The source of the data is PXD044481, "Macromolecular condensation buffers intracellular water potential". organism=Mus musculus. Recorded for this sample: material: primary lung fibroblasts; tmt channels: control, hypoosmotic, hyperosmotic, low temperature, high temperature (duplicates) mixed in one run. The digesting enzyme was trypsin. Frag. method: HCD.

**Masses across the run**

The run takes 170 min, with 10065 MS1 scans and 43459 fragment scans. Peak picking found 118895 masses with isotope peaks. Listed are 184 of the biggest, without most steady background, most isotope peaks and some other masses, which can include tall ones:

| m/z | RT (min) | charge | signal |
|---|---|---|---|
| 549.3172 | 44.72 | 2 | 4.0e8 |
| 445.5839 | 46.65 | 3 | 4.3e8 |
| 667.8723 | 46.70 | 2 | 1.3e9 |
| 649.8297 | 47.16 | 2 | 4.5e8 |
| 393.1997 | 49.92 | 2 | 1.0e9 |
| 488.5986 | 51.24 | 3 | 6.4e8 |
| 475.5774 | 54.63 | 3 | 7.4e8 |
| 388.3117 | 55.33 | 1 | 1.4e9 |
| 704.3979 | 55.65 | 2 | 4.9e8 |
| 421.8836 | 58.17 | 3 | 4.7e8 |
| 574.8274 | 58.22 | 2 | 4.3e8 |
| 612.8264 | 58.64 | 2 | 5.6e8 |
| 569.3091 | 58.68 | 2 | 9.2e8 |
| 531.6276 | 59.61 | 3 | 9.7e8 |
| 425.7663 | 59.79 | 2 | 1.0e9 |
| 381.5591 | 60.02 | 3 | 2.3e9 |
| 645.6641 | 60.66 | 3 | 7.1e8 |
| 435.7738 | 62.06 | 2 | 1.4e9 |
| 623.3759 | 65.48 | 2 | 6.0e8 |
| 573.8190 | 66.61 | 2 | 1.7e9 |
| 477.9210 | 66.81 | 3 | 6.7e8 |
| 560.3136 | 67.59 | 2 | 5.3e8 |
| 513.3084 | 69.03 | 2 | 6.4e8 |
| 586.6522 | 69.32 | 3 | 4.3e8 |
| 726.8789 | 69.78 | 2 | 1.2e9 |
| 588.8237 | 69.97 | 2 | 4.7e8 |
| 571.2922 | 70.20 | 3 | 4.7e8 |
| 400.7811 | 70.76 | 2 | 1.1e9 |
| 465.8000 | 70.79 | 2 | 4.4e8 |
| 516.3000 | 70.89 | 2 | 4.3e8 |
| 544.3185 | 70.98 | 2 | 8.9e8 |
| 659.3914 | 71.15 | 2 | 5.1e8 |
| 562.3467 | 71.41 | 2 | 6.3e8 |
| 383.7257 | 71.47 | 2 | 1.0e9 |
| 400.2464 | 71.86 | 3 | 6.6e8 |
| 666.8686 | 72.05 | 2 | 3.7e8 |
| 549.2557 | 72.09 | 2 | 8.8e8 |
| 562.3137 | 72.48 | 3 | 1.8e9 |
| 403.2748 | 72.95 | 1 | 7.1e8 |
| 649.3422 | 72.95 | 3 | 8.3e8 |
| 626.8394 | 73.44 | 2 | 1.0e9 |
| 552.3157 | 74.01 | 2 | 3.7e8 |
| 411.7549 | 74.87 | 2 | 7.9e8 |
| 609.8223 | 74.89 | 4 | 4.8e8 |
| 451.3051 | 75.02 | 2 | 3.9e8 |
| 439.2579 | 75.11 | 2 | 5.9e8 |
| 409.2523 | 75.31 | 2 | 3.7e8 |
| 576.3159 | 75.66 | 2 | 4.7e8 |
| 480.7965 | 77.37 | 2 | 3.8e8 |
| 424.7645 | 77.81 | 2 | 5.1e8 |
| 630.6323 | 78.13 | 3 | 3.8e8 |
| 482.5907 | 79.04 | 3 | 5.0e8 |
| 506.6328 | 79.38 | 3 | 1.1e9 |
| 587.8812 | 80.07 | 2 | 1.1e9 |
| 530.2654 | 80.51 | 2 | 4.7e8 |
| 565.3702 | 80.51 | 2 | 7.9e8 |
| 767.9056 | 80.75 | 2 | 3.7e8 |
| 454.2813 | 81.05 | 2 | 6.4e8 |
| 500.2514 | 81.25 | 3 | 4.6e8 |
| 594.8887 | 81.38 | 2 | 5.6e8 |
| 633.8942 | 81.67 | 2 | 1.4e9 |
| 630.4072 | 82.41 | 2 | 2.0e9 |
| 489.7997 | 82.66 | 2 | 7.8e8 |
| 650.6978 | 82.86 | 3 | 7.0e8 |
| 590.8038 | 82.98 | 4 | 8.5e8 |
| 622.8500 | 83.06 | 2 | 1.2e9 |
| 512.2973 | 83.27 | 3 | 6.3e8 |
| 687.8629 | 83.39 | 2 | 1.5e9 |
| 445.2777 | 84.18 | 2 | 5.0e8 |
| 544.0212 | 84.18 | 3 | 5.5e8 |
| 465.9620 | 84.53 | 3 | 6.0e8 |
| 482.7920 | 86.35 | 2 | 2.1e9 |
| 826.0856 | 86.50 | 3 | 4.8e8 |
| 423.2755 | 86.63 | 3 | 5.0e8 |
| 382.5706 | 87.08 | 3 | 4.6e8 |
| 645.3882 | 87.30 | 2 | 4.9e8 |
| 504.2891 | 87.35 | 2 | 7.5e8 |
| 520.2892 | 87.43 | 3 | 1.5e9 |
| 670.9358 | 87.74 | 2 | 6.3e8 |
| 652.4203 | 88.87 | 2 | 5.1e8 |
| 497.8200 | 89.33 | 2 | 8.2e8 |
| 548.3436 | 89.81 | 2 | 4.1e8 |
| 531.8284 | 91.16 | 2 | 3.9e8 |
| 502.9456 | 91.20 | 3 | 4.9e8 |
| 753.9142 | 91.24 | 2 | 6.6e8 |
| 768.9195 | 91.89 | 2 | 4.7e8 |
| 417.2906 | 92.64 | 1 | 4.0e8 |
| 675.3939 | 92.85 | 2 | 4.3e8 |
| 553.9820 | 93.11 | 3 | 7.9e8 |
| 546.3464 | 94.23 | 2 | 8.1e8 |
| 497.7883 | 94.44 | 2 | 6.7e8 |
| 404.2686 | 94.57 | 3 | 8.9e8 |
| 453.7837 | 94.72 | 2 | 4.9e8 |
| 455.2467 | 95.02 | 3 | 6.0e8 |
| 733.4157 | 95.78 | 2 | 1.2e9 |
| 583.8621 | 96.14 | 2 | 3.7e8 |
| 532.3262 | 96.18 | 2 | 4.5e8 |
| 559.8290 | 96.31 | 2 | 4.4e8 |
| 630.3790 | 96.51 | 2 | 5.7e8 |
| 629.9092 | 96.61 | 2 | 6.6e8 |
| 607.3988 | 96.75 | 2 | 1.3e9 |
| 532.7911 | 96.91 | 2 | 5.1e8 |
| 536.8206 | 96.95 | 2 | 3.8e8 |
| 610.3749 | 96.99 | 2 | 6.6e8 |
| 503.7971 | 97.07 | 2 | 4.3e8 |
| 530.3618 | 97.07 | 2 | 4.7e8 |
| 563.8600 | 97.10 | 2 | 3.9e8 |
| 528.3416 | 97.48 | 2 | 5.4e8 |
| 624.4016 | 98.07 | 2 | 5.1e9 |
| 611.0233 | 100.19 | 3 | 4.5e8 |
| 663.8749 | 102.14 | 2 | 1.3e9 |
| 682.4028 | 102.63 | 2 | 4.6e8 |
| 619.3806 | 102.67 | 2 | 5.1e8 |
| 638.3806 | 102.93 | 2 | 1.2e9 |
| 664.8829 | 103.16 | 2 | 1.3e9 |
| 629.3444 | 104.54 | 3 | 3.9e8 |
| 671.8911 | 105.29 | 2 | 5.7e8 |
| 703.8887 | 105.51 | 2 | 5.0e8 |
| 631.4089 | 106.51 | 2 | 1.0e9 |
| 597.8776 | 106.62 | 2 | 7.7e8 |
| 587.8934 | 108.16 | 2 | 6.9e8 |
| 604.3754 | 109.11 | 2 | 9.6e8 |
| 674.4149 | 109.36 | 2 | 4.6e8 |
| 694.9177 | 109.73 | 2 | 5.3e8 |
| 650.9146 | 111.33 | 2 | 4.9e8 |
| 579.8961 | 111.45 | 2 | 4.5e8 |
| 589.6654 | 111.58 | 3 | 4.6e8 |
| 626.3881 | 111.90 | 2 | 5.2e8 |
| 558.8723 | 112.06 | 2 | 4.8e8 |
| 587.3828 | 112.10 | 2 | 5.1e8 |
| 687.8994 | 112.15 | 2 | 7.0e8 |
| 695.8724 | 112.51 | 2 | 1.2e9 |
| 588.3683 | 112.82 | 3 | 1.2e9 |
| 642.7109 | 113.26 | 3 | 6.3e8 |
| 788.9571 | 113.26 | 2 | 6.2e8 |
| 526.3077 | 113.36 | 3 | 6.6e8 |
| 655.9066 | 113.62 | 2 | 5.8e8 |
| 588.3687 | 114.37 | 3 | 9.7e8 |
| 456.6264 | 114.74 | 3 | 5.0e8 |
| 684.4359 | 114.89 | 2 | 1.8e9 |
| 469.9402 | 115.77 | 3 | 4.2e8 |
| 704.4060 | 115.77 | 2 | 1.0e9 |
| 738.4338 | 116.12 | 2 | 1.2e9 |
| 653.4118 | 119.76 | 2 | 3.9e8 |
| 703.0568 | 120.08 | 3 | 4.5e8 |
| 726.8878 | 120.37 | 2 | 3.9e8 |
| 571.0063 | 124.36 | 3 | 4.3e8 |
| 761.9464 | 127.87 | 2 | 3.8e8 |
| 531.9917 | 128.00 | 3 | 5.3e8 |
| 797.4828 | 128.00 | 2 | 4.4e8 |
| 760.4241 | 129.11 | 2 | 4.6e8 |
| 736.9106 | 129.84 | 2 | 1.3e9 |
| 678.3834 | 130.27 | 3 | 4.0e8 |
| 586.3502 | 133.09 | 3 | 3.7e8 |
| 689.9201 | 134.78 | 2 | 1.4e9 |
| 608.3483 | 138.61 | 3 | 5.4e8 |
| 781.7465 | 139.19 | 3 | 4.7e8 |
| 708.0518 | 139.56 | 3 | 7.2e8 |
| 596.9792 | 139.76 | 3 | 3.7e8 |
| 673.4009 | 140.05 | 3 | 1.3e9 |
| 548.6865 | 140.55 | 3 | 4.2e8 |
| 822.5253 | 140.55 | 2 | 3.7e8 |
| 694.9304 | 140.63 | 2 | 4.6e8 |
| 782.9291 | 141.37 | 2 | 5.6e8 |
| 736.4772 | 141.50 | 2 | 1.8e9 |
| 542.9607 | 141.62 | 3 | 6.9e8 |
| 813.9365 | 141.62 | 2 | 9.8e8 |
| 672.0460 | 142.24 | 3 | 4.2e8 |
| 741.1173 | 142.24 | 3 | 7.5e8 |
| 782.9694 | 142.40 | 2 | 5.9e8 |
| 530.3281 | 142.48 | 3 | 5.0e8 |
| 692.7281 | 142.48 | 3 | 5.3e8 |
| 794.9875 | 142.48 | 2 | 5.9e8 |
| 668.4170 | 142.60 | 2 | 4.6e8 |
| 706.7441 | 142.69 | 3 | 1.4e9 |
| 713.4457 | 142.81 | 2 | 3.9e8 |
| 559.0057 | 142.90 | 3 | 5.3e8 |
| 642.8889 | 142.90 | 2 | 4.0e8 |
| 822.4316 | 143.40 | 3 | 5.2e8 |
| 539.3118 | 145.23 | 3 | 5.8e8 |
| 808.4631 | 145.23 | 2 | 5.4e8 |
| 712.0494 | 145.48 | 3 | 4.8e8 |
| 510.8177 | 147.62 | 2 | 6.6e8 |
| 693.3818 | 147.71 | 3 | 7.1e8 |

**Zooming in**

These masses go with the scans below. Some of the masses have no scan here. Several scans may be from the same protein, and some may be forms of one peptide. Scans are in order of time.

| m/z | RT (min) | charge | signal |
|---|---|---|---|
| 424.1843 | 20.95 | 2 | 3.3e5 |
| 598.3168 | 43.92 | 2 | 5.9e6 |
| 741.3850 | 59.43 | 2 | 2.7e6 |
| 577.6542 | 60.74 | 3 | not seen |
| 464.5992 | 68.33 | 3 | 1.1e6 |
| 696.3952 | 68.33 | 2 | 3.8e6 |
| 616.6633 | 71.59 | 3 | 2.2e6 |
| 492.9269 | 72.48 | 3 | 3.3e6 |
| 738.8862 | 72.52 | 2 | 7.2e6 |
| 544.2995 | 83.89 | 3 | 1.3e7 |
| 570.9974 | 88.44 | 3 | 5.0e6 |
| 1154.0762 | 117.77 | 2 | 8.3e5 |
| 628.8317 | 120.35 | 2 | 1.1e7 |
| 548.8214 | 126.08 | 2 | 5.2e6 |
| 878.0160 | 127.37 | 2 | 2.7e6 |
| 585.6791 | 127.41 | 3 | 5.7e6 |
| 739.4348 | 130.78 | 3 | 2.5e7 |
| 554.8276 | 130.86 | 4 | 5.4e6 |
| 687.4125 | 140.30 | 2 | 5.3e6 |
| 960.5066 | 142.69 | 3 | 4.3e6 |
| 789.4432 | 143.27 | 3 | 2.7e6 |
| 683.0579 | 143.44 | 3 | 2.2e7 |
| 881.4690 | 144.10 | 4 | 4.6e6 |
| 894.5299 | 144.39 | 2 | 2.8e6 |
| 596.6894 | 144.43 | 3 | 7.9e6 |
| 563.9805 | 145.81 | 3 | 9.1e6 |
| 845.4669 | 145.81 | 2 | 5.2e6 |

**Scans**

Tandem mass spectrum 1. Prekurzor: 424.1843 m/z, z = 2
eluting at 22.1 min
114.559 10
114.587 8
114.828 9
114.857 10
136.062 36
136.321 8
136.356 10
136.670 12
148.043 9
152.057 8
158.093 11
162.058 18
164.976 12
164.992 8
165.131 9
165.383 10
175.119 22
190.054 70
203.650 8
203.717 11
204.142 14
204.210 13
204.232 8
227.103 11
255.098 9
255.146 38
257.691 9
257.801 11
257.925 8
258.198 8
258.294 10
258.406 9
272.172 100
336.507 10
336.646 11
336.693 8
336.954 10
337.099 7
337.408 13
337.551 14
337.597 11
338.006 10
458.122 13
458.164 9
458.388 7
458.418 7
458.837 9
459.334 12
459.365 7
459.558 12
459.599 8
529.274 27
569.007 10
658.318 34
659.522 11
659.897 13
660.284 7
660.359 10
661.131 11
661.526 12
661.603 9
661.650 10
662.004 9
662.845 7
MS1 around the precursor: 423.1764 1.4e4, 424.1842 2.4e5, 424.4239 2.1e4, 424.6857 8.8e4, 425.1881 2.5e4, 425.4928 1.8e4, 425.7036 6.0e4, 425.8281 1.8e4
Fragment matches: 175.119 (y1 +R) | 272.172 (y2 +P) | 529.274 (y5 +GAE) | 658.318 (y6 +E) | 190.054 (b1 +(+42.01)-M(+15.99)) | 158.093 (y1-NH3) | 255.146 (y2-NH3) | 255.098 (b2-CH4SO) | 162.058 (a1)
Candidate: (+42.01)-M(+15.99)EGAEPR (fairly high)

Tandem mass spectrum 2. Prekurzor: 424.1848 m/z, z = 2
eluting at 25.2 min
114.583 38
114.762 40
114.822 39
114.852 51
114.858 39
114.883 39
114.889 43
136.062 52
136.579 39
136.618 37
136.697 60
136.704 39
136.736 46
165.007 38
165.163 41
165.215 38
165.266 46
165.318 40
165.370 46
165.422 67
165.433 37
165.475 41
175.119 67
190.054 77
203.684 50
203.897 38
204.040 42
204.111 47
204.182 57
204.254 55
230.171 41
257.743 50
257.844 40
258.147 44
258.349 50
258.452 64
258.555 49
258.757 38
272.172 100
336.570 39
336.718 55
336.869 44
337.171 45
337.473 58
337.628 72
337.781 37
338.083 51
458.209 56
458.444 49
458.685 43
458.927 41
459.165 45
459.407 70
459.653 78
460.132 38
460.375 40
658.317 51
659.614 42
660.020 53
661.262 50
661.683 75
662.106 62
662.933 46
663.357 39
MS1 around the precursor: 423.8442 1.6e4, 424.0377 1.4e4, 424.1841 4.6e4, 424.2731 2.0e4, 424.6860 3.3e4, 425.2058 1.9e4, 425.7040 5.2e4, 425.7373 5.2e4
Same precursor as scan 1, but 3 min later. Shared peaks include that scan's b1, y1, y2 and y6.
Fragment matches: 175.119 (y1 +R) | 272.172 (y2 +P) | 658.317 (y6) | 190.054 (b1 +(+42.01)-M(+15.99))
Candidate: (+42.01)-M(+15.99)EGAEPR (fairly high)

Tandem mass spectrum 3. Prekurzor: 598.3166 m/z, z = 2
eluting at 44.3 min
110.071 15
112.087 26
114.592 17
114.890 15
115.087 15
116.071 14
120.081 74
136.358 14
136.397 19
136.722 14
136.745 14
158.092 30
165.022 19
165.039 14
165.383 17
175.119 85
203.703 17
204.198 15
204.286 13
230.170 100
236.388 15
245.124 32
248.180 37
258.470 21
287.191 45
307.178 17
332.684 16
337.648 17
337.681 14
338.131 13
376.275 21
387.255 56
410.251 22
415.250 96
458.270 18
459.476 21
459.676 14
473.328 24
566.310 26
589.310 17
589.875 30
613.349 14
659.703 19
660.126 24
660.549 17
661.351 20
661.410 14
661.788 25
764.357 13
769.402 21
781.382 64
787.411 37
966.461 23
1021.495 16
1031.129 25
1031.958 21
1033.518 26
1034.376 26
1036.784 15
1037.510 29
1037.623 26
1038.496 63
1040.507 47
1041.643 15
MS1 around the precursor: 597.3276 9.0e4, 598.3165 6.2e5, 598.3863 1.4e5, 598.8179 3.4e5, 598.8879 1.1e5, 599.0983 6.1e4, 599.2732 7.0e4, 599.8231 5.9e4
Fragment matches: 175.119 (y1 +R) | 781.382 (y7) | 287.191 (b1 +(+229.16)-G) | 415.250 (b2 +Q) | 613.349 (b4 +PT) | 787.411 (b6 +SS) | 158.092 (y1-NH3) | 245.124 (y2-NH3) | 764.357 (y7-NH3) | 769.402 (b6-H2O) | 387.255 (a2) | 589.310 (precursor-H2O++) | 112.087 (R-NH3 immonium) | 120.081 (F immonium) | 230.170 (cleaved tag)
Candidate: (+229.16)-GQPTSSFSR (fairly high)

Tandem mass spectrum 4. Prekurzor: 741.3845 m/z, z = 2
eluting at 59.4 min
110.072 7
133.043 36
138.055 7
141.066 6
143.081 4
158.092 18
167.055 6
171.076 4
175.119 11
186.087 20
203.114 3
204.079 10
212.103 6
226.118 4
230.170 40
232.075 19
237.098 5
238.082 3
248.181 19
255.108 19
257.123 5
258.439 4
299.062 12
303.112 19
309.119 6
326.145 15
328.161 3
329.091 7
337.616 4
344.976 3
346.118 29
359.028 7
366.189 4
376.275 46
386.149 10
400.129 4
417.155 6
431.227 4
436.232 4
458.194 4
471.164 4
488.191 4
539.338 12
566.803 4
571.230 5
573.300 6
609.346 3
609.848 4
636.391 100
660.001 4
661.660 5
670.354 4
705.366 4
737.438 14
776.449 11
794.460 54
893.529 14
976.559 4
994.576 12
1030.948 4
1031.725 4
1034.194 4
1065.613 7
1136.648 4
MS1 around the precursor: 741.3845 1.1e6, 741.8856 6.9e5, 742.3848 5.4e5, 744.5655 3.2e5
Fragment matches: 376.275 (y1 +K(+229.16)) | 539.338 (y2 +Y) | 636.391 (y3 +P) | 737.438 (y4 +T) | 794.460 (y5 +G) | 893.529 (y6 +V) | 994.576 (y7 +T) | 1065.613 (y8 +A) | 1136.648 (y9 +A) | 186.087 (b2 +NA) | 346.118 (b3 +C(+57.02)) | 417.155 (b4 +A) | 488.191 (b5 +A) | 776.449 (y5-H2O) | 976.559 (y7-H2O) | 329.091 (b3-NH3) | 400.129 (b4-NH3) | 471.164 (b5-NH3) | 571.230 (b6-H2O) | 158.092 (a2) | 143.081 (internal-AA) | 204.079 (internal-AC(+57.02)-CO) | 232.075 (internal-AC(+57.02)) | 303.112 (internal-AC(+57.02)A) | 133.043 (C(cam) immonium) | 230.170 (cleaved tag)
Candidate: NAC(+57.02)AATVGTPYK(+229.16) (high)

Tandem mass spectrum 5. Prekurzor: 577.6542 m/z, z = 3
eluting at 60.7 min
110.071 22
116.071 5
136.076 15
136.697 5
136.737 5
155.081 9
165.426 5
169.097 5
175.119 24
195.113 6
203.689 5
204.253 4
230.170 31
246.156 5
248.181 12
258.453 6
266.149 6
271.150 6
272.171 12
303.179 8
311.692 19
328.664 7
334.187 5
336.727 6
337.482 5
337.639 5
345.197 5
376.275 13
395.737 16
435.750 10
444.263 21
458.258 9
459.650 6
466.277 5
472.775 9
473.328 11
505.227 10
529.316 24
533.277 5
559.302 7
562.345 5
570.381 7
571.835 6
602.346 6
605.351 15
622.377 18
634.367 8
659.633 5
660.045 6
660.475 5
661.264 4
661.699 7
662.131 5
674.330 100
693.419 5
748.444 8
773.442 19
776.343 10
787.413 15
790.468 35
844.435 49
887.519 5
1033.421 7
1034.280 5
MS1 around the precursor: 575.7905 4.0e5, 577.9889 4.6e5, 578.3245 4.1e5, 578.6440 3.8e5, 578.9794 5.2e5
Fragment matches: 175.119 (y1 +R) | 272.171 (y2 +P) | 622.377 (y5 +PPR) | 311.692 (y5++) | 693.419 (y6 +A) | 790.468 (y7 +P) | 395.737 (y7++) | 887.519 (y8 +P) | 444.263 (y8++) | 472.775 (y9++ +G) | 529.316 (y10++ +L) | 458.258 (b4) | 559.302 (b5 +T) | 674.330 (b6 +D) | 787.413 (b7 +L) | 844.435 (b8 +G) | 605.351 (y5-NH3) | 303.179 (y5-NH3++) | 773.442 (y7-NH3) | 435.750 (y8-NH3++) | 155.081 (internal-GP) | 169.097 (internal-PA) | 195.113 (internal-PP) | 266.149 (internal-PPA) | 230.170 (cleaved tag)
Candidate: (+229.16)-GGGGTDLGPPAPPRPR (high)

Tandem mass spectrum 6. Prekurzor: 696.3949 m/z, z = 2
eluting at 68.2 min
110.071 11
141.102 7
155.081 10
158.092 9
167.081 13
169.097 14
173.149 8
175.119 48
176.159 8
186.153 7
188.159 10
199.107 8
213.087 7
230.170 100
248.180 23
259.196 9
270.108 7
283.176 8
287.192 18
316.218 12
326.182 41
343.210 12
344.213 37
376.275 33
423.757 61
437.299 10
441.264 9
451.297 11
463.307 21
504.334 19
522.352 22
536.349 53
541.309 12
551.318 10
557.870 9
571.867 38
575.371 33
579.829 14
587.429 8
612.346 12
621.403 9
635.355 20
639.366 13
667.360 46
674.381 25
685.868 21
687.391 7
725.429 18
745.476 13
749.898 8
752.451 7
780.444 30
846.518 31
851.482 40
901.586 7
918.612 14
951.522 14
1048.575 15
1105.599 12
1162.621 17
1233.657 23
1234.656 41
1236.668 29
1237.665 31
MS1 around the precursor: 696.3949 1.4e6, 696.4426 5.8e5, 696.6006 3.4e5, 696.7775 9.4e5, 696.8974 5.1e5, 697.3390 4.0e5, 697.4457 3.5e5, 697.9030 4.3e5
Fragment matches: 175.119 (y1 +R) | 343.210 (y3 +PA) | 541.309 (y5 +PT) | 612.346 (y6 +A) | 725.429 (y7 +L) | 951.522 (y9 +PE) | 1048.575 (y10 +P) | 1105.599 (y11 +G) | 287.192 (b1 +(+229.16)-G) | 344.213 (b2 +G) | 441.264 (b3 +P) | 667.360 (b5 +PE) | 780.444 (b6 +L) | 851.482 (b7 +A) | 158.092 (y1-NH3) | 326.182 (y3-NH3) | 259.196 (a1) | 316.218 (a2) | 639.366 (a5) | 752.451 (a6) | 687.391 (precursor-H2O++) | 230.170 (cleaved tag)
Candidate: (+229.16)-GGPPELAPTPAR (high)

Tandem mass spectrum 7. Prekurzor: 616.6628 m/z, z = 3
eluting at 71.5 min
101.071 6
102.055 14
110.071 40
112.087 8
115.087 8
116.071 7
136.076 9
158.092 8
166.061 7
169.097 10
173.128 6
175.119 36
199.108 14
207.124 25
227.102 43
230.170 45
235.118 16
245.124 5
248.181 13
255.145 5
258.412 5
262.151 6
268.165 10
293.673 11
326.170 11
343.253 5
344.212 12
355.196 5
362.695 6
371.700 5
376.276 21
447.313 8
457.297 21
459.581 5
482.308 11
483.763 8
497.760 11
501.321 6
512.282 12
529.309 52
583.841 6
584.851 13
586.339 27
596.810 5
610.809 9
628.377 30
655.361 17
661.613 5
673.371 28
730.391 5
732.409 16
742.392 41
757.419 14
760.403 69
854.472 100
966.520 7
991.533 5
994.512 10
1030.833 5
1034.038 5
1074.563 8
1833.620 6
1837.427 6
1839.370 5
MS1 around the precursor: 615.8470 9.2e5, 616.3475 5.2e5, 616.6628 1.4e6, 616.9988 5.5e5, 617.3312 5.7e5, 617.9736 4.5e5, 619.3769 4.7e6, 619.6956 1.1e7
Fragment matches: 175.119 (y1 +R) | 262.151 (y2 +S) | 529.309 (y5 +PAV) | 628.377 (y6 +V) | 757.419 (y7 +E) | 854.472 (y8 +P) | 991.533 (y9 +H) | 344.212 (b1 +(+229.16)-N) | 457.297 (b2 +L) | 586.339 (b3 +E) | 673.371 (b4 +S) | 760.403 (b5 +S) | 994.512 (b7 +PH) | 497.760 (b7++) | 610.809 (b9++ +PE) | 158.092 (y1-NH3) | 245.124 (y2-NH3) | 512.282 (y5-NH3) | 655.361 (b4-H2O) | 742.392 (b5-H2O) | 732.409 (a5) | 966.520 (a7) | 169.097 (internal-PA) | 199.108 (internal-PE-CO) | 207.124 (internal-PH-CO) | 227.102 (internal-PE) | 235.118 (internal-PH) | 268.165 (internal-VPA) | 326.170 (internal-PEV) | 355.196 (internal-PAVS) | 102.055 (E immonium) | 110.071 (H immonium) | 112.087 (R-NH3 immonium) | 230.170 (cleaved tag)
Candidate: (+229.16)-NLESSPHPEVPAVSR (high)

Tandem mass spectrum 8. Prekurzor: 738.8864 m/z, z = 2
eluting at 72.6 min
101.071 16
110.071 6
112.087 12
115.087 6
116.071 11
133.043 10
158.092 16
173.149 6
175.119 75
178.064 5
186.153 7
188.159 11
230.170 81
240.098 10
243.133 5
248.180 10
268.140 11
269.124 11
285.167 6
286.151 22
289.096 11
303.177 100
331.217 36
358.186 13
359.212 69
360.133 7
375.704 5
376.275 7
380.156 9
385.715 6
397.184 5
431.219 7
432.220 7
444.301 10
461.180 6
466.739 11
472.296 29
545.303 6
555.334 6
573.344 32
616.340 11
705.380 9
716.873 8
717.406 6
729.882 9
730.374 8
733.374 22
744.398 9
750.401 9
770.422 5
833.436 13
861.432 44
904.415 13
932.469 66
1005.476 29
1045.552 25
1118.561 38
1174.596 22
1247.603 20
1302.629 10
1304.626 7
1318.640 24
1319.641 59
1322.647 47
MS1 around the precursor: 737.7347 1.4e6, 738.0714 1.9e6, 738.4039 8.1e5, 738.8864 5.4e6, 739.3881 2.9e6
Fragment matches: 175.119 (y1 +R) | 303.177 (y2 +Q) | 432.220 (y3 +E) | 545.303 (y4 +L) | 616.340 (y5 +A) | 744.398 (y6 +Q) | 1005.476 (y8 +TC(+57.02)) | 1118.561 (y9 +L) | 359.212 (b1 +(+229.16)-E) | 472.296 (b2 +L) | 573.344 (b3 +T) | 733.374 (b4 +C(+57.02)) | 861.432 (b5 +Q) | 932.469 (b6 +A) | 1045.552 (b7 +L) | 1174.596 (b8 +E) | 158.092 (y1-NH3) | 285.167 (y2-H2O) | 286.151 (y2-NH3) | 555.334 (b3-H2O) | 331.217 (a1) | 444.301 (a2) | 705.380 (a4) | 833.436 (a5) | 729.882 (precursor-H2O++) | 730.374 (precursor-NH3++) | 243.133 (internal-LE) | 289.096 (internal-C(+57.02)Q) | 360.133 (internal-C(+57.02)QA) | 461.180 (internal-TC(+57.02)QA) | 101.071 (Q immonium) | 112.087 (R-NH3 immonium) | 133.043 (C(cam) immonium) | 230.170 (cleaved tag)
Candidate: (+229.16)-ELTC(+57.02)QALEQR (high)

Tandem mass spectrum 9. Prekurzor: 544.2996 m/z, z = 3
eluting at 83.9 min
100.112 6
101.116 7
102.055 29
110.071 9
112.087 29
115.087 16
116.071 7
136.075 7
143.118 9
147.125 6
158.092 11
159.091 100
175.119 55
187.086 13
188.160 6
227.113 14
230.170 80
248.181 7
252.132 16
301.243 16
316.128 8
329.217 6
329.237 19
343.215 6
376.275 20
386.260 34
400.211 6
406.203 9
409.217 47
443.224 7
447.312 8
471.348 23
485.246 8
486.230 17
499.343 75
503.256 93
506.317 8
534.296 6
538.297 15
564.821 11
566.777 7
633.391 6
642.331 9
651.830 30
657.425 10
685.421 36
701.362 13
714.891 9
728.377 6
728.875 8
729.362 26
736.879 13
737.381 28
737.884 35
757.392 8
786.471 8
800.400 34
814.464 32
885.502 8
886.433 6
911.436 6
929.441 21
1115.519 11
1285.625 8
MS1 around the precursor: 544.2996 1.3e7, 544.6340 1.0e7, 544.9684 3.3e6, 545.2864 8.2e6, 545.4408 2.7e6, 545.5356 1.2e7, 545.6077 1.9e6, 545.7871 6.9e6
Fragment matches: 175.119 (y1 +R) | 406.203 (y4 +GSS) | 503.256 (y5 +P) | 252.132 (y5++) | 409.217 (y8++ +ASR) | 566.777 (y10++ +WE) | 651.830 (y12++ +GL) | 329.237 (b1 +(+229.16)-V) | 386.260 (b2 +G) | 499.343 (b3 +L) | 685.421 (b4 +W) | 814.464 (b5 +E) | 885.502 (b6 +A) | 564.821 (b8++ +SR) | 158.092 (y1-NH3) | 485.246 (y5-H2O) | 486.230 (y5-NH3) | 642.331 (y6-NH3) | 728.377 (y7-H2O) | 729.362 (y7-NH3) | 800.400 (y8-NH3) | 400.211 (y8-H2O++) | 929.441 (y9-NH3) | 1115.519 (y10-NH3) | 1285.625 (y12-NH3) | 301.243 (a1) | 471.348 (a3) | 657.425 (a4) | 786.471 (a5) | 538.297 (precursor-H2O+++) | 316.128 (internal-WE) | 102.055 (E immonium) | 112.087 (R-NH3 immonium) | 159.091 (W immonium) | 230.170 (cleaved tag)
Candidate: (+229.16)-VGLWEASRPGSSR (high)

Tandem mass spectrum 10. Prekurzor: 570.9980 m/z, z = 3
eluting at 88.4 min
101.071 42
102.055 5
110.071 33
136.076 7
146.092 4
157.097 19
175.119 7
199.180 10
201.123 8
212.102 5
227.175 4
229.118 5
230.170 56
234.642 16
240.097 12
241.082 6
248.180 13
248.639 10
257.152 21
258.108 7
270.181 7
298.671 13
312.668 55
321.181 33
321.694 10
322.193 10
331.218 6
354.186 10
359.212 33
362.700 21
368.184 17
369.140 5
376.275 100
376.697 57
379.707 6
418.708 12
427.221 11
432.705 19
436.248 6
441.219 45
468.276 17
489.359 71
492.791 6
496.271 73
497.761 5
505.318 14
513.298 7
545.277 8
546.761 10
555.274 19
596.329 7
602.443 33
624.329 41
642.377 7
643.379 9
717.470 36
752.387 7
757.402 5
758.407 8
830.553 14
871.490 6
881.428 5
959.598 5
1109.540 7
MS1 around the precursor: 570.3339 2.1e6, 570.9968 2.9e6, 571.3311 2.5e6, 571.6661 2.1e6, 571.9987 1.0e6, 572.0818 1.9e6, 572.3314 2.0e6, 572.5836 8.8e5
Fragment matches: 376.275 (y1 +K(+229.16)) | 489.359 (y2 +L) | 602.443 (y3 +I) | 717.470 (y4 +D) | 830.553 (y5 +L) | 959.598 (y6 +E) | 359.212 (b1 +(+229.16)-E) | 496.271 (b2 +H) | 248.639 (b2++) | 624.329 (b3 +Q) | 312.668 (b3++) | 752.387 (b4 +Q) | 376.697 (b4++) | 881.428 (b5 +E) | 441.219 (b5++) | 497.761 (b6++ +L) | 1109.540 (b7 +D) | 555.274 (b7++) | 368.184 (b4-NH3++) | 432.705 (b5-NH3++) | 546.761 (b7-NH3++) | 331.218 (a1) | 468.276 (a2) | 596.329 (a3) | 199.180 (internal-IL-CO) | 201.123 (internal-LD-CO) | 227.175 (internal-IL) | 229.118 (internal-LD) | 240.097 (internal-QE-H2O) | 258.108 (internal-QE) | 101.071 (Q immonium) | 102.055 (E immonium) | 110.071 (H immonium) | 230.170 (cleaved tag)
Candidate: (+229.16)-EHQQELDILK(+229.16) (high)

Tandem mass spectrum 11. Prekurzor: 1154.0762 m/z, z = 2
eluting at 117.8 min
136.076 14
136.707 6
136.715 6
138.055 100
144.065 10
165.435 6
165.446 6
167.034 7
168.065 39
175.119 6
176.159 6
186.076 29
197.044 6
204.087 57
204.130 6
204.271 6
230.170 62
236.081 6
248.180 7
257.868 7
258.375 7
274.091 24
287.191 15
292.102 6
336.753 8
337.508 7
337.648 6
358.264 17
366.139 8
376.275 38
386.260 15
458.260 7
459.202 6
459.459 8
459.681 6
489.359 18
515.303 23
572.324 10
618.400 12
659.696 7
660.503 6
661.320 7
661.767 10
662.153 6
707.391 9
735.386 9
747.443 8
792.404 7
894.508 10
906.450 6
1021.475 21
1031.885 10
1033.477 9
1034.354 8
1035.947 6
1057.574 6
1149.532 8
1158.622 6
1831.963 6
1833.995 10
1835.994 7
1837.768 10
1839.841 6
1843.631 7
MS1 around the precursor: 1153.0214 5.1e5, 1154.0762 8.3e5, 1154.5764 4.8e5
Fragment matches: 376.275 (y1 +K(+229.16)) | 489.359 (y2 +I) | 618.400 (y3 +E) | 747.443 (y4 +E) | 894.508 (y5 +F) | 1057.574 (y6 +Y) | 1158.622 (y7 +T) | 287.191 (b1 +(+229.16)-G) | 386.260 (b2 +V) | 515.303 (b3 +E) | 572.324 (b4 +G) | 735.386 (b5 +Y) | 792.404 (b6 +G) | 906.450 (b7 +N) | 1021.475 (b8 +D) | 1149.532 (b9 +Q) | 358.264 (a2) | 707.391 (a5) | 136.076 (Y immonium) | 230.170 (cleaved tag)
Candidate: (+229.16)-GVEGYGNDQTYFEEIK(+229.16) (high)

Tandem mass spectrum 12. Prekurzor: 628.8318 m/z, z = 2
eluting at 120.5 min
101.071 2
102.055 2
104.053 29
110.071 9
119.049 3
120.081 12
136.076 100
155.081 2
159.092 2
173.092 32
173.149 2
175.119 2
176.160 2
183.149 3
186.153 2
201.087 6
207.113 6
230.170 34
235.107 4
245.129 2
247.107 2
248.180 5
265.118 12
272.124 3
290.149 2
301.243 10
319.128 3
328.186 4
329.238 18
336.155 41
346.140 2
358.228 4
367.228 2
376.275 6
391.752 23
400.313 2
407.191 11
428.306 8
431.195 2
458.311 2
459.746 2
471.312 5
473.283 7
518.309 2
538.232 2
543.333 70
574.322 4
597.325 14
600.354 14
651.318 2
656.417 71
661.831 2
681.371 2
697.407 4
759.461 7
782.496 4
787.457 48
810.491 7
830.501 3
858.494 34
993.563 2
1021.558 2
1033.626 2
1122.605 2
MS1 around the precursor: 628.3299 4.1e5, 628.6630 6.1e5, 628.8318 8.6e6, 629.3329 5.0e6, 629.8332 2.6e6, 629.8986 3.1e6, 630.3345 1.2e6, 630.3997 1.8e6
Fragment matches: none made
Candidate: none found

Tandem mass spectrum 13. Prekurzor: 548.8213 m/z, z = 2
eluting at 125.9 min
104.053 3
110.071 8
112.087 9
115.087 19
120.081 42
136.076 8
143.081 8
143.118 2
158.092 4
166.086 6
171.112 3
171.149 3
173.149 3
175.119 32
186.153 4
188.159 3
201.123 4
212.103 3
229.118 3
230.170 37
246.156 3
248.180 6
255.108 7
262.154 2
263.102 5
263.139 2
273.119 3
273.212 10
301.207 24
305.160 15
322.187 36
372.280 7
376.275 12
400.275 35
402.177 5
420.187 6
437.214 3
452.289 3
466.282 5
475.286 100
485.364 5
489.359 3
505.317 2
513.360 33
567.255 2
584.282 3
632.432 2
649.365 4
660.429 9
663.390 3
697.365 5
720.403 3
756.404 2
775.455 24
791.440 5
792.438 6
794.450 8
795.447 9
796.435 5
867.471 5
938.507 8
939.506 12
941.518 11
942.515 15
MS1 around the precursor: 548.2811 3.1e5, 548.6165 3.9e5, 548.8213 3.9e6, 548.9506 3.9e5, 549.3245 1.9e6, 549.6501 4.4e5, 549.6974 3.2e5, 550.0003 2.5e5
Fragment matches: 166.086 (y1 +F) | 322.187 (y2 +R) | 437.214 (y3 +D) | 584.282 (y4 +F) | 697.365 (y5 +I) | 796.435 (y6 +V) | 301.207 (b1 +(+229.16)-A) | 400.275 (b2 +V) | 513.360 (b3 +I) | 660.429 (b4 +F) | 775.455 (b5 +D) | 466.282 (b6++ +R) | 305.160 (y2-NH3) | 420.187 (y3-NH3) | 567.255 (y4-NH3) | 273.212 (a1) | 372.280 (a2) | 485.364 (a3) | 632.432 (a4) | 263.102 (internal-FD) | 112.087 (R-NH3 immonium) | 120.081 (F immonium) | 230.170 (cleaved tag)
Candidate: (+229.16)-AVIFDRF (high)

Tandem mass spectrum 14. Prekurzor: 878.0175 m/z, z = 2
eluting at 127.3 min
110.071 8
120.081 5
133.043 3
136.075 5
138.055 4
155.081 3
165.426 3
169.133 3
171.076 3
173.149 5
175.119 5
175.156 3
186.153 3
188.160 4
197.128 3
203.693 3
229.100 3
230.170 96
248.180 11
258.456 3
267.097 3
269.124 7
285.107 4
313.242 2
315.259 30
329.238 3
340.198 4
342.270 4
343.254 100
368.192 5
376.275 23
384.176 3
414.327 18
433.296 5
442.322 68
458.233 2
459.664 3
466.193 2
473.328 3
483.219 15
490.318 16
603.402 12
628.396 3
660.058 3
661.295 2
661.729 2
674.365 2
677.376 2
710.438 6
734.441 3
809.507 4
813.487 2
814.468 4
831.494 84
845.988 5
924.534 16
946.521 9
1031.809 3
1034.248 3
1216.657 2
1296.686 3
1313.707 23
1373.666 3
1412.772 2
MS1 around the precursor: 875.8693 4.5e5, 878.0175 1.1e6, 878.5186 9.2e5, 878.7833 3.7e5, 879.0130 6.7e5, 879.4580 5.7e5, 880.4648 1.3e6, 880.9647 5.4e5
Fragment matches: 376.275 (y1 +K(+229.16)) | 490.318 (y2 +N) | 603.402 (y3 +L) | 734.441 (y4 +M) | 831.494 (y5 +P) | 946.521 (y6 +D) | 1216.657 (y9 +GNV) | 1313.707 (y10 +P) | 1412.772 (y11 +V) | 343.254 (b1 +(+229.16)-L) | 442.322 (b2 +V) | 710.438 (b5 +PGN) | 809.507 (b6 +V) | 924.534 (b7 +D) | 814.468 (y5-NH3) | 1296.686 (y10-NH3) | 315.259 (a1) | 414.327 (a2) | 155.081 (internal-PG) | 169.133 (internal-VP-CO) | 197.128 (internal-VP) | 229.100 (internal-PM) | 269.124 (internal-PGN) | 368.192 (internal-VPGN) | 483.219 (internal-PGNVD) | 230.170 (cleaved tag)
Candidate: (+229.16)-LVPGNVDPMLNK(+229.16) (high)

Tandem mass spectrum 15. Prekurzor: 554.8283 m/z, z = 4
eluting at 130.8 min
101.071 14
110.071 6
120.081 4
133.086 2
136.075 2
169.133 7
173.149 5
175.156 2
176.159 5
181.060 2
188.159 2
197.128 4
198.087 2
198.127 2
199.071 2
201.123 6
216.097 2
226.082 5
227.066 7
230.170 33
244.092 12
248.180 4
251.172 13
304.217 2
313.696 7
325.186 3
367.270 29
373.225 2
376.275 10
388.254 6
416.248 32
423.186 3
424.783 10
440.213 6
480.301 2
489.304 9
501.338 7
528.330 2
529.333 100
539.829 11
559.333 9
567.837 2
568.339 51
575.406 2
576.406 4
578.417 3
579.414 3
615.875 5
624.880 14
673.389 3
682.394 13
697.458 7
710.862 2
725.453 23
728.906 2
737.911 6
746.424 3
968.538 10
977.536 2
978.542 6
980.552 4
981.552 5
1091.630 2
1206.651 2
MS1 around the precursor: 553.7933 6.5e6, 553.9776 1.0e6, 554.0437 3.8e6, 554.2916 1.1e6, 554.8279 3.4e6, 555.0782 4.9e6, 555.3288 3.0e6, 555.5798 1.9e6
Fragment matches: 376.275 (y1 +K(+229.16)) | 367.270 (y2++ +K(+229.16)) | 424.783 (y3++ +D) | 489.304 (y4++ +E) | 539.829 (y5++ +T) | 568.339 (y6++ +G) | 624.880 (y7++ +L) | 682.394 (y8++ +D) | 746.424 (y9++ +Q) | 416.248 (b1 +(+229.16)-W) | 529.333 (b2 +L) | 725.453 (b4 +PV) | 968.538 (b6 +QD) | 480.301 (y4-H2O++) | 559.333 (y6-H2O++) | 615.875 (y7-H2O++) | 673.389 (y8-H2O++) | 737.911 (y9-NH3++) | 388.254 (a1) | 501.338 (a2) | 697.458 (a4) | 169.133 (internal-PV-CO) | 197.128 (internal-PV) | 216.097 (internal-QD-CO) | 244.092 (internal-QD) | 325.186 (internal-PVQ) | 440.213 (internal-PVQD) | 101.071 (Q immonium) | 230.170 (cleaved tag)
Candidate: (+229.16)-WLPVQDLGTEDK(+229.16)K(+229.16) (high)

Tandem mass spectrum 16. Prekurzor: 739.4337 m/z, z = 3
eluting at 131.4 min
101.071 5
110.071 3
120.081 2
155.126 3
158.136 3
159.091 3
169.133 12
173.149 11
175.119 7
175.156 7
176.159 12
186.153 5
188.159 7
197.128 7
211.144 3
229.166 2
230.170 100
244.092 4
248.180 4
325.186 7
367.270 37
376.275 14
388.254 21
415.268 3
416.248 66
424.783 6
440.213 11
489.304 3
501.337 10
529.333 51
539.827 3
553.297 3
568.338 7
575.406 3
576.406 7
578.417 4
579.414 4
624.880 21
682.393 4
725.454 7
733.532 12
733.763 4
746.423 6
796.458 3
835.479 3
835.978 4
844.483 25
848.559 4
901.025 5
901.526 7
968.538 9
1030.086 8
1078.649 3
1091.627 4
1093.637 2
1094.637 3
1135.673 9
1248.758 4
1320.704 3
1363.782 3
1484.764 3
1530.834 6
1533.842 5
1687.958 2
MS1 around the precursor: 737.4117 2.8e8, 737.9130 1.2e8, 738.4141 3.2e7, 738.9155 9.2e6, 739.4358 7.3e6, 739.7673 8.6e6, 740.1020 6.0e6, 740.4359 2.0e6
The same neutral mass as scan 15, at another charge. The peaks in common include that scan's y2++, y3++, y4++, y5++, y6++, y7++, y8++ and y9++.
Fragment matches: 376.275 (y1 +K(+229.16)) | 733.532 (y2 +K(+229.16)) | 367.270 (y2++) | 848.559 (y3 +D) | 424.783 (y3++) | 489.304 (y4++ +E) | 1078.649 (y5 +T) | 539.827 (y5++) | 1135.673 (y6 +G) | 568.338 (y6++) | 1248.758 (y7 +L) | 624.880 (y7++) | 1363.782 (y8 +D) | 682.393 (y8++) | 746.423 (y9++ +Q) | 1687.958 (y11 +PV) | 844.483 (y11++) | 901.025 (y12++ +L) | 416.248 (b1 +(+229.16)-W) | 529.333 (b2 +L) | 725.454 (b4 +PV) | 968.538 (b6 +QD) | 835.479 (y11-H2O++) | 835.978 (y11-NH3++) | 388.254 (a1) | 501.337 (a2) | 733.763 (precursor-NH3+++) | 169.133 (internal-PV-CO) | 197.128 (internal-PV) | 211.144 (internal-LP) | 244.092 (internal-QD) | 325.186 (internal-PVQ) | 440.213 (internal-PVQD) | 553.297 (internal-PVQDL) | 101.071 (Q immonium) | 159.091 (W immonium) | 230.170 (cleaved tag) | 901.526 (y12++ M+1)
Candidate: (+229.16)-WLPVQDLGTEDK(+229.16)K(+229.16) (high)

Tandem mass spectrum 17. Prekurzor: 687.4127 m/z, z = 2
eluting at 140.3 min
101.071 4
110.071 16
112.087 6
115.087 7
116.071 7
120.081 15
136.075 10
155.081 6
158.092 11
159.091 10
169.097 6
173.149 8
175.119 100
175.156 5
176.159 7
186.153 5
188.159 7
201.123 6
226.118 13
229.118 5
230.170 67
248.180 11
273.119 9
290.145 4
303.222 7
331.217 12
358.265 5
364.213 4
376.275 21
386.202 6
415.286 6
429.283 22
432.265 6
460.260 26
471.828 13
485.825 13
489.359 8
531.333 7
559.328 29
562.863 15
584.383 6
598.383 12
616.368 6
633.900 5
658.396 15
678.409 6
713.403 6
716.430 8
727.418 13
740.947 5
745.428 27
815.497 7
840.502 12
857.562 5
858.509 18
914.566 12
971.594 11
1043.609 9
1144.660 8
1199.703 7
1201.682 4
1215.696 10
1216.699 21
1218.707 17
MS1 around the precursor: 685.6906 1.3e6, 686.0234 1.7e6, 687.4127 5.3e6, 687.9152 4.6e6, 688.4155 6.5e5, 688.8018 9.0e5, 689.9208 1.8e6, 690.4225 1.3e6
Fragment matches: 175.119 (y1 +R) | 290.145 (y2 +D) | 716.430 (y6) | 815.497 (y7 +V) | 914.566 (y8 +V) | 1043.609 (y9 +E) | 331.217 (b1 +(+229.16)-T) | 460.260 (b2 +E) | 559.328 (b3 +V) | 658.396 (b4 +V) | 745.428 (b5 +S) | 858.509 (b6 +L) | 971.594 (b7 +L) | 1199.703 (b9 +LD) | 158.092 (y1-NH3) | 273.119 (y2-NH3) | 386.202 (y3-NH3) | 727.418 (b5-H2O) | 840.502 (b6-H2O) | 303.222 (a1) | 432.265 (a2) | 531.333 (a3) | 678.409 (precursor-H2O++) | 201.123 (internal-SL) | 229.118 (internal-EV) | 112.087 (R-NH3 immonium) | 230.170 (cleaved tag)
Candidate: (+229.16)-TEVVSLLLDR (high)

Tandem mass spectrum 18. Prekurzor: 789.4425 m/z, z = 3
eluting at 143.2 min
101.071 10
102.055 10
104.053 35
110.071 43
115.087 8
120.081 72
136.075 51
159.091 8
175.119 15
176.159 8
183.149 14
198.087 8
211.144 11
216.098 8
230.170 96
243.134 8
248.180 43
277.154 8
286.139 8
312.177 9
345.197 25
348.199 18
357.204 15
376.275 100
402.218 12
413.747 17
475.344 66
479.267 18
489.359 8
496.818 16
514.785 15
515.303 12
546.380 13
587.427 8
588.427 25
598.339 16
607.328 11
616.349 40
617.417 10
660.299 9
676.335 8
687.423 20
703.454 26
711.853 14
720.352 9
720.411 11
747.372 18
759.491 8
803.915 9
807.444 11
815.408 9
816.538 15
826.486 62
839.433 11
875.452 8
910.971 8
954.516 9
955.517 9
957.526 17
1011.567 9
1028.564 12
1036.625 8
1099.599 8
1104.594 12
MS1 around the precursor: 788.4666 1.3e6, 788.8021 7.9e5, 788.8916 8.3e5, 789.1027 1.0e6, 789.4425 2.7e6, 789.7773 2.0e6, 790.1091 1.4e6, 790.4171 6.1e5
Fragment matches: 376.275 (y1 +K(+229.16)) | 475.344 (y2 +V) | 588.427 (y3 +I) | 703.454 (y4 +D) | 816.538 (y5 +L) | 1036.625 (y7 +GY) | 402.218 (b2 +(+229.16)-GD) | 515.303 (b3 +I) | 616.349 (b4 +T) | 826.486 (b6 +PL) | 957.526 (b7 +M) | 1028.564 (b8 +A) | 1099.599 (b9 +A) | 598.339 (b4-H2O) | 183.149 (internal-PL-CO) | 211.144 (internal-PL) | 277.154 (internal-YL) | 104.053 (M immonium) | 136.075 (Y immonium) | 230.170 (cleaved tag)
Candidate: (+229.16)-GDITPLMAASSGGYLDIVK(+229.16) (high)

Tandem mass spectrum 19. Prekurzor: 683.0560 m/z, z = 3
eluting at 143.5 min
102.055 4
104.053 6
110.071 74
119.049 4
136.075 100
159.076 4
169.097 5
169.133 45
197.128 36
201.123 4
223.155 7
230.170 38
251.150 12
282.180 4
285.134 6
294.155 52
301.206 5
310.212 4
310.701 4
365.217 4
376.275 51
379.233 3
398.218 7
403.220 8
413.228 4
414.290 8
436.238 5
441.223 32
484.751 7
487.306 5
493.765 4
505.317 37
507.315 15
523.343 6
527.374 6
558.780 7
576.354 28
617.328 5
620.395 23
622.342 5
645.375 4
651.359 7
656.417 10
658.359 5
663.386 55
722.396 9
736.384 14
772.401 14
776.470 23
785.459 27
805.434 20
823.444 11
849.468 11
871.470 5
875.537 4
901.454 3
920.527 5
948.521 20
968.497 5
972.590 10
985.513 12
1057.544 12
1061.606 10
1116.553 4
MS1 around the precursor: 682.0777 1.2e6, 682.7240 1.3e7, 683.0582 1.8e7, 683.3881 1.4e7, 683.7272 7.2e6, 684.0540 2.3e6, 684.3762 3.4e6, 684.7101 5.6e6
Fragment matches: 376.275 (y1 +K(+229.16)) | 523.343 (y2 +F) | 620.395 (y3 +P) | 310.701 (y3++) | 658.359 (b4) | 772.401 (b5 +N) | 871.470 (b6 +V) | 985.513 (b7 +N) | 1116.553 (b8 +M) | 102.055 (E immonium) | 104.053 (M immonium) | 230.170 (cleaved tag)
Candidate: (+229.16)-ELGENVNMVLVPFK(+229.16) (fairly high)

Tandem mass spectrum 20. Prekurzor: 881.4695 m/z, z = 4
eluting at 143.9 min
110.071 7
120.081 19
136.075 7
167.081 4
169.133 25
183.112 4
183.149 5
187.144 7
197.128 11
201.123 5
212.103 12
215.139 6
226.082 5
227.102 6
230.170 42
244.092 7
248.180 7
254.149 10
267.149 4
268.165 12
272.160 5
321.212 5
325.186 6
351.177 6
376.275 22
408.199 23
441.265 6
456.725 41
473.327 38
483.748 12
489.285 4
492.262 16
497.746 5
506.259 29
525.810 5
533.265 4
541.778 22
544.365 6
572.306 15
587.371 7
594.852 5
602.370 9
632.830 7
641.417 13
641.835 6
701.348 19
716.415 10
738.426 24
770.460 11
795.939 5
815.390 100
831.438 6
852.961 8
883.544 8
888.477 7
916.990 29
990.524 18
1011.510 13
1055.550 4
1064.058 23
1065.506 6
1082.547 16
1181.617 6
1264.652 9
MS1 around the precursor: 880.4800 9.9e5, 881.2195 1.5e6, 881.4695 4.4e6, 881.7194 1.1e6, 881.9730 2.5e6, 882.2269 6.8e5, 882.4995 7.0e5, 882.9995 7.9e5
Fragment matches: 376.275 (y1 +K(+229.16)) | 473.327 (y2 +P) | 587.371 (y3 +N) | 716.415 (y4 +E) | 831.438 (y5 +D) | 594.852 (y6++ +K(+229.16)) | 738.426 (y9++ +SSL) | 795.939 (y10++ +D) | 852.961 (y11++ +N) | 888.477 (y12++ +A) | 916.990 (y13++ +G) | 990.524 (y14++ +F) | 1064.058 (y15++ +F) | 441.265 (b3 +(+229.16)-GPG) | 572.306 (b4 +M) | 701.348 (b5 +E) | 815.390 (b6 +N) | 1011.510 (b8 +PV) | 1082.547 (b9 +A) | 1181.617 (b10 +V) | 1055.550 (y15-NH3++) | 1264.652 (b11-H2O) | 169.133 (internal-PV-CO) | 183.112 (internal-VT-H2O) | 187.144 (internal-TI-CO) | 197.128 (internal-PV) | 201.123 (internal-VT) | 212.103 (internal-NP) | 215.139 (internal-TI) | 226.082 (internal-EN-H2O) | 244.092 (internal-EN) | 254.149 (internal-AVT-H2O) | 268.165 (internal-PVA) | 272.160 (internal-AVT) | 120.081 (F immonium) | 230.170 (cleaved tag)
Candidate: (+229.16)-GPGMENPVAVTIFFGANDSSLK(+229.16)DENPK(+229.16) with an M+1 precursor (high)

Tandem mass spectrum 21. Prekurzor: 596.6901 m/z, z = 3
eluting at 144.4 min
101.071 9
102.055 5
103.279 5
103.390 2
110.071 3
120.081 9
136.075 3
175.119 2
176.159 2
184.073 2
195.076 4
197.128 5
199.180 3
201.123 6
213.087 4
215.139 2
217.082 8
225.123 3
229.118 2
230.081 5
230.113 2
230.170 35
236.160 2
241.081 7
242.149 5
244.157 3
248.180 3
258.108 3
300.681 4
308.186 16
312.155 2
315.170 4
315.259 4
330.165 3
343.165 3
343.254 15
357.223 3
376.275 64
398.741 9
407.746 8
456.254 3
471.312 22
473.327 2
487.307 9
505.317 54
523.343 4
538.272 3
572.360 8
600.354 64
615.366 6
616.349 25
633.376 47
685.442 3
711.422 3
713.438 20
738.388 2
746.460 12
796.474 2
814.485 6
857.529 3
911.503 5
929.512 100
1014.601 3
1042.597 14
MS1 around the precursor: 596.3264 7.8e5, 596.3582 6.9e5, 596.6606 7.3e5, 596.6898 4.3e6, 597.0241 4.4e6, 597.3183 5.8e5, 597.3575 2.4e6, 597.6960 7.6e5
Fragment matches: 376.275 (y1 +K(+229.16)) | 505.317 (y2 +E) | 633.376 (y3 +Q) | 746.460 (y4 +L) | 343.254 (b1 +(+229.16)-L) | 471.312 (b2 +Q) | 600.354 (b3 +E) | 713.438 (b4 +L) | 814.485 (b5 +T) | 929.512 (b6 +D) | 1042.597 (b7 +L) | 487.307 (y2-H2O) | 244.157 (y2-H2O++) | 615.366 (y3-H2O) | 616.349 (y3-NH3) | 308.186 (y3-H2O++) | 796.474 (b5-H2O) | 911.503 (b6-H2O) | 315.259 (a1) | 572.360 (a3) | 685.442 (a4) | 1014.601 (a7) | 197.128 (internal-LT-H2O) | 201.123 (internal-DL-CO) | 215.139 (internal-LT) | 217.082 (internal-TD) | 229.118 (internal-DL) | 230.113 (internal-QE-CO) | 242.149 (internal-LQ) | 258.108 (internal-QE) | 312.155 (internal-LTD-H2O) | 330.165 (internal-LTD) | 101.071 (Q immonium) | 102.055 (E immonium) | 230.170 (cleaved tag)
Candidate: (+229.16)-LQELTDLLQEK(+229.16) (high)

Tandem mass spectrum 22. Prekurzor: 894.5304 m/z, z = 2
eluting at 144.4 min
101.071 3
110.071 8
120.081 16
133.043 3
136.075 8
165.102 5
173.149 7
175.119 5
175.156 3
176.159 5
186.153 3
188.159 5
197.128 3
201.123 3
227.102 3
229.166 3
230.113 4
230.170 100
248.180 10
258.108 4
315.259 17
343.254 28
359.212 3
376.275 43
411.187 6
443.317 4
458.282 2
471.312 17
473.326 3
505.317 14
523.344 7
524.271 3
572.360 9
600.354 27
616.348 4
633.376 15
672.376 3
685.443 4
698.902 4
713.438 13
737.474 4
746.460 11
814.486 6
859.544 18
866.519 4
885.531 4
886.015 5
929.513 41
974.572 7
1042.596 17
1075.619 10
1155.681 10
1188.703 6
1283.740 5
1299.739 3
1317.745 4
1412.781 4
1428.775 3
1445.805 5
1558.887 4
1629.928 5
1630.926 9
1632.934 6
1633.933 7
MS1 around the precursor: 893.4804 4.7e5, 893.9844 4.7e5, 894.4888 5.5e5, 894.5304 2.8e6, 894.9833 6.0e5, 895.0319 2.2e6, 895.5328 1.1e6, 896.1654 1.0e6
Same neutral mass as scan 21, in a different charge state and at about the same time. Shared peaks include scan 21's b4, b5, b6, b7, y1, y2, y3 and y4.
Fragment matches: 376.275 (y1 +K(+229.16)) | 505.317 (y2 +E) | 633.376 (y3 +Q) | 746.460 (y4 +L) | 859.544 (y5 +L) | 974.572 (y6 +D) | 1075.619 (y7 +T) | 1188.703 (y8 +L) | 1317.745 (y9 +E) | 1445.805 (y10 +Q) | 343.254 (b1 +(+229.16)-L) | 471.312 (b2 +Q) | 600.354 (b3 +E) | 713.438 (b4 +L) | 814.486 (b5 +T) | 929.513 (b6 +D) | 1042.596 (b7 +L) | 1155.681 (b8 +L) | 1283.740 (b9 +Q) | 1412.781 (b10 +E) | 616.348 (y3-NH3) | 1299.739 (y9-H2O) | 1428.775 (y10-NH3) | 315.259 (a1) | 443.317 (a2) | 572.360 (a3) | 685.443 (a4) | 885.531 (precursor-H2O++) | 886.015 (precursor-NH3++) | 230.113 (internal-QE-CO) | 258.108 (internal-QE) | 101.071 (Q immonium) | 230.170 (cleaved tag)
Candidate: (+229.16)-LQELTDLLQEK(+229.16) (high)

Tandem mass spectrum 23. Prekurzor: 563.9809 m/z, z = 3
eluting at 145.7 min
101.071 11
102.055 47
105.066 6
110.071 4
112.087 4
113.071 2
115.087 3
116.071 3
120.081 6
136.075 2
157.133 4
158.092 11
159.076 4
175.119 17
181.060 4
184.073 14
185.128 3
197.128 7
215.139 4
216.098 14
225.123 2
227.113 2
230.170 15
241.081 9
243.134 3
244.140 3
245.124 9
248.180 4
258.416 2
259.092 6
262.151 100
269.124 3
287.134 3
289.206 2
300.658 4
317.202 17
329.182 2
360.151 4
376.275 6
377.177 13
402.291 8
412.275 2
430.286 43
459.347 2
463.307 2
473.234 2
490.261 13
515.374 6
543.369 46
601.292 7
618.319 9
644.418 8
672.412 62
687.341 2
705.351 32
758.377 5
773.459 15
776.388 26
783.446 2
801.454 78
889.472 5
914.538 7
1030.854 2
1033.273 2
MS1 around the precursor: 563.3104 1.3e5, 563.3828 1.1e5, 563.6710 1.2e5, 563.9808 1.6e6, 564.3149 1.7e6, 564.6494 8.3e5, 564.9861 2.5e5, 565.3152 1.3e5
Fragment matches: 175.119 (y1 +R) | 262.151 (y2 +S) | 377.177 (y3 +D) | 490.261 (y4 +L) | 618.319 (y5 +Q) | 705.351 (y6 +S) | 776.388 (y7 +A) | 889.472 (y8 +L) | 317.202 (b1 +(+229.16)-S) | 430.286 (b2 +L) | 543.369 (b3 +L) | 672.412 (b4 +E) | 801.454 (b5 +E) | 914.538 (b6 +L) | 158.092 (y1-NH3) | 244.140 (y2-H2O) | 245.124 (y2-NH3) | 360.151 (y3-NH3) | 473.234 (y4-NH3) | 601.292 (y5-NH3) | 300.658 (y5-H2O++) | 687.341 (y6-H2O) | 758.377 (y7-H2O) | 412.275 (b2-H2O) | 783.446 (b5-H2O) | 289.206 (a1) | 402.291 (a2) | 515.374 (a3) | 644.418 (a4) | 773.459 (a5) | 157.133 (internal-LA-CO) | 159.076 (internal-AS) | 185.128 (internal-LA) | 215.139 (internal-LE-CO) | 216.098 (internal-SQ) | 225.123 (internal-LE-H2O) | 241.081 (internal-EE-H2O) | 243.134 (internal-LE) | 259.092 (internal-EE) | 269.124 (internal-ASQ-H2O) | 287.134 (internal-ASQ) | 329.182 (internal-SQL) | 101.071 (Q immonium) | 102.055 (E immonium) | 112.087 (R-NH3 immonium) | 230.170 (cleaved tag)
Candidate: (+229.16)-SLLEELASQLDSR (high)

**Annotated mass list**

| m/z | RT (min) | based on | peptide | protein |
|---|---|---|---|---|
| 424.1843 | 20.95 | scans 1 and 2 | (+42.01)-M(+15.99)EGAEPR | Shroom2 |
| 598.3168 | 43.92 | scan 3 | (+229.16)-GQPTSSFSR | Supt6h |
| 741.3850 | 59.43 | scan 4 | NAC(+57.02)AATVGTPYK(+229.16) | Golga4 |
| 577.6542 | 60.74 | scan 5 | (+229.16)-GGGGTDLGPPAPPRPR | Mepce |
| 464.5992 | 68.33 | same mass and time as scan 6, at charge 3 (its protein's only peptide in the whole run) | (+229.16)-GGPPELAPTPAR | Spry4 (rests on one peptide) |
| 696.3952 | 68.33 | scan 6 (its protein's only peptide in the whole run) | (+229.16)-GGPPELAPTPAR | Spry4 (rests on one peptide) |
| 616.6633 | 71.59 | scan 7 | (+229.16)-NLESSPHPEVPAVSR | Golga4 |
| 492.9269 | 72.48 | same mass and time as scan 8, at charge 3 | (+229.16)-ELTC(+57.02)QALEQR | Golga4 |
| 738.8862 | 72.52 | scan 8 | (+229.16)-ELTC(+57.02)QALEQR | Golga4 |
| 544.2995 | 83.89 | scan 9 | (+229.16)-VGLWEASRPGSSR | Shroom2 |
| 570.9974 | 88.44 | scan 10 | (+229.16)-EHQQELDILK(+229.16) | Golga4 |
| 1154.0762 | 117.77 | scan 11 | (+229.16)-GVEGYGNDQTYFEEIK(+229.16) | Supt6h |
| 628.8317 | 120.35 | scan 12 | unknown | - |
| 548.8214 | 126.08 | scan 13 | (+229.16)-AVIFDRF | Phb1 |
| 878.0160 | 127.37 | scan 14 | (+229.16)-LVPGNVDPMLNK(+229.16) | St3gal1 |
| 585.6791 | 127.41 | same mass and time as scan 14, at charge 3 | (+229.16)-LVPGNVDPMLNK(+229.16) | St3gal1 |
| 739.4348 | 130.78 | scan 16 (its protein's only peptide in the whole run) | (+229.16)-WLPVQDLGTEDK(+229.16)K(+229.16) | Spcs1 (rests on one peptide) |
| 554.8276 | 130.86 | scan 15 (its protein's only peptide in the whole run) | (+229.16)-WLPVQDLGTEDK(+229.16)K(+229.16) | Spcs1 (rests on one peptide) |
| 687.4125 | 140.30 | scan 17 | (+229.16)-TEVVSLLLDR | Ankrd17 |
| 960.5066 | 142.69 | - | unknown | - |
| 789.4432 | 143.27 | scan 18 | (+229.16)-GDITPLMAASSGGYLDIVK(+229.16) | a variant or close relative of Ankrd17 |
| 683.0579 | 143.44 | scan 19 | (+229.16)-ELGENVNMVLVPFK(+229.16) | St3gal1 |
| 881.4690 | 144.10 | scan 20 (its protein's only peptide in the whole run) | (+229.16)-GPGMENPVAVTIFFGANDSSLK(+229.16)DENPK(+229.16) with an M+1 precursor | Iah1 (rests on one peptide) |
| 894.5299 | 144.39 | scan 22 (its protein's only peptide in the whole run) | (+229.16)-LQELTDLLQEK(+229.16) | Rnf20 (rests on one peptide) |
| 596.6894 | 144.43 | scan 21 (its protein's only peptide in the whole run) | (+229.16)-LQELTDLLQEK(+229.16) | Rnf20 (rests on one peptide) |
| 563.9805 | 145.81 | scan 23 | (+229.16)-SLLEELASQLDSR | Golga4 |
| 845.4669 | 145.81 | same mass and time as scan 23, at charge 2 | (+229.16)-SLLEELASQLDSR | Golga4 |

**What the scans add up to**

- Scans 1, 2 and 9: 2 peptides of Protein Shroom2 (Shroom2, A2ALU4). These scans cover residues 1-7 and 244-256 of its 1481 residues.
- Scans 3 and 11: 2 peptides of Transcription elongation factor SPT6 (Supt6h, Q62383). These scans cover residues 342-350 and 675-690 of its 1726 residues.
- Scans 4, 7, 8, 10 and 23: 5 peptides of Golgin subfamily A member 4 (Golga4, Q91VW5). These scans cover residues 1223-1235, 1711-1725, 1857-1866, 1970-1979 and 2156-2167 of its 2238 residues.
- Scans 14 and 19: 2 peptides of CMP-N-acetylneuraminate-beta-galactosamide-alpha-2,3-sialyltransferase 1 (St3gal1, P54751). These scans cover residues 120-131 and 194-207 of its 337 residues.
- Scans 17 and 18: 2 peptides of Ankyrin repeat domain-containing protein 17 (Ankrd17, Q99NH0) or of its close relatives.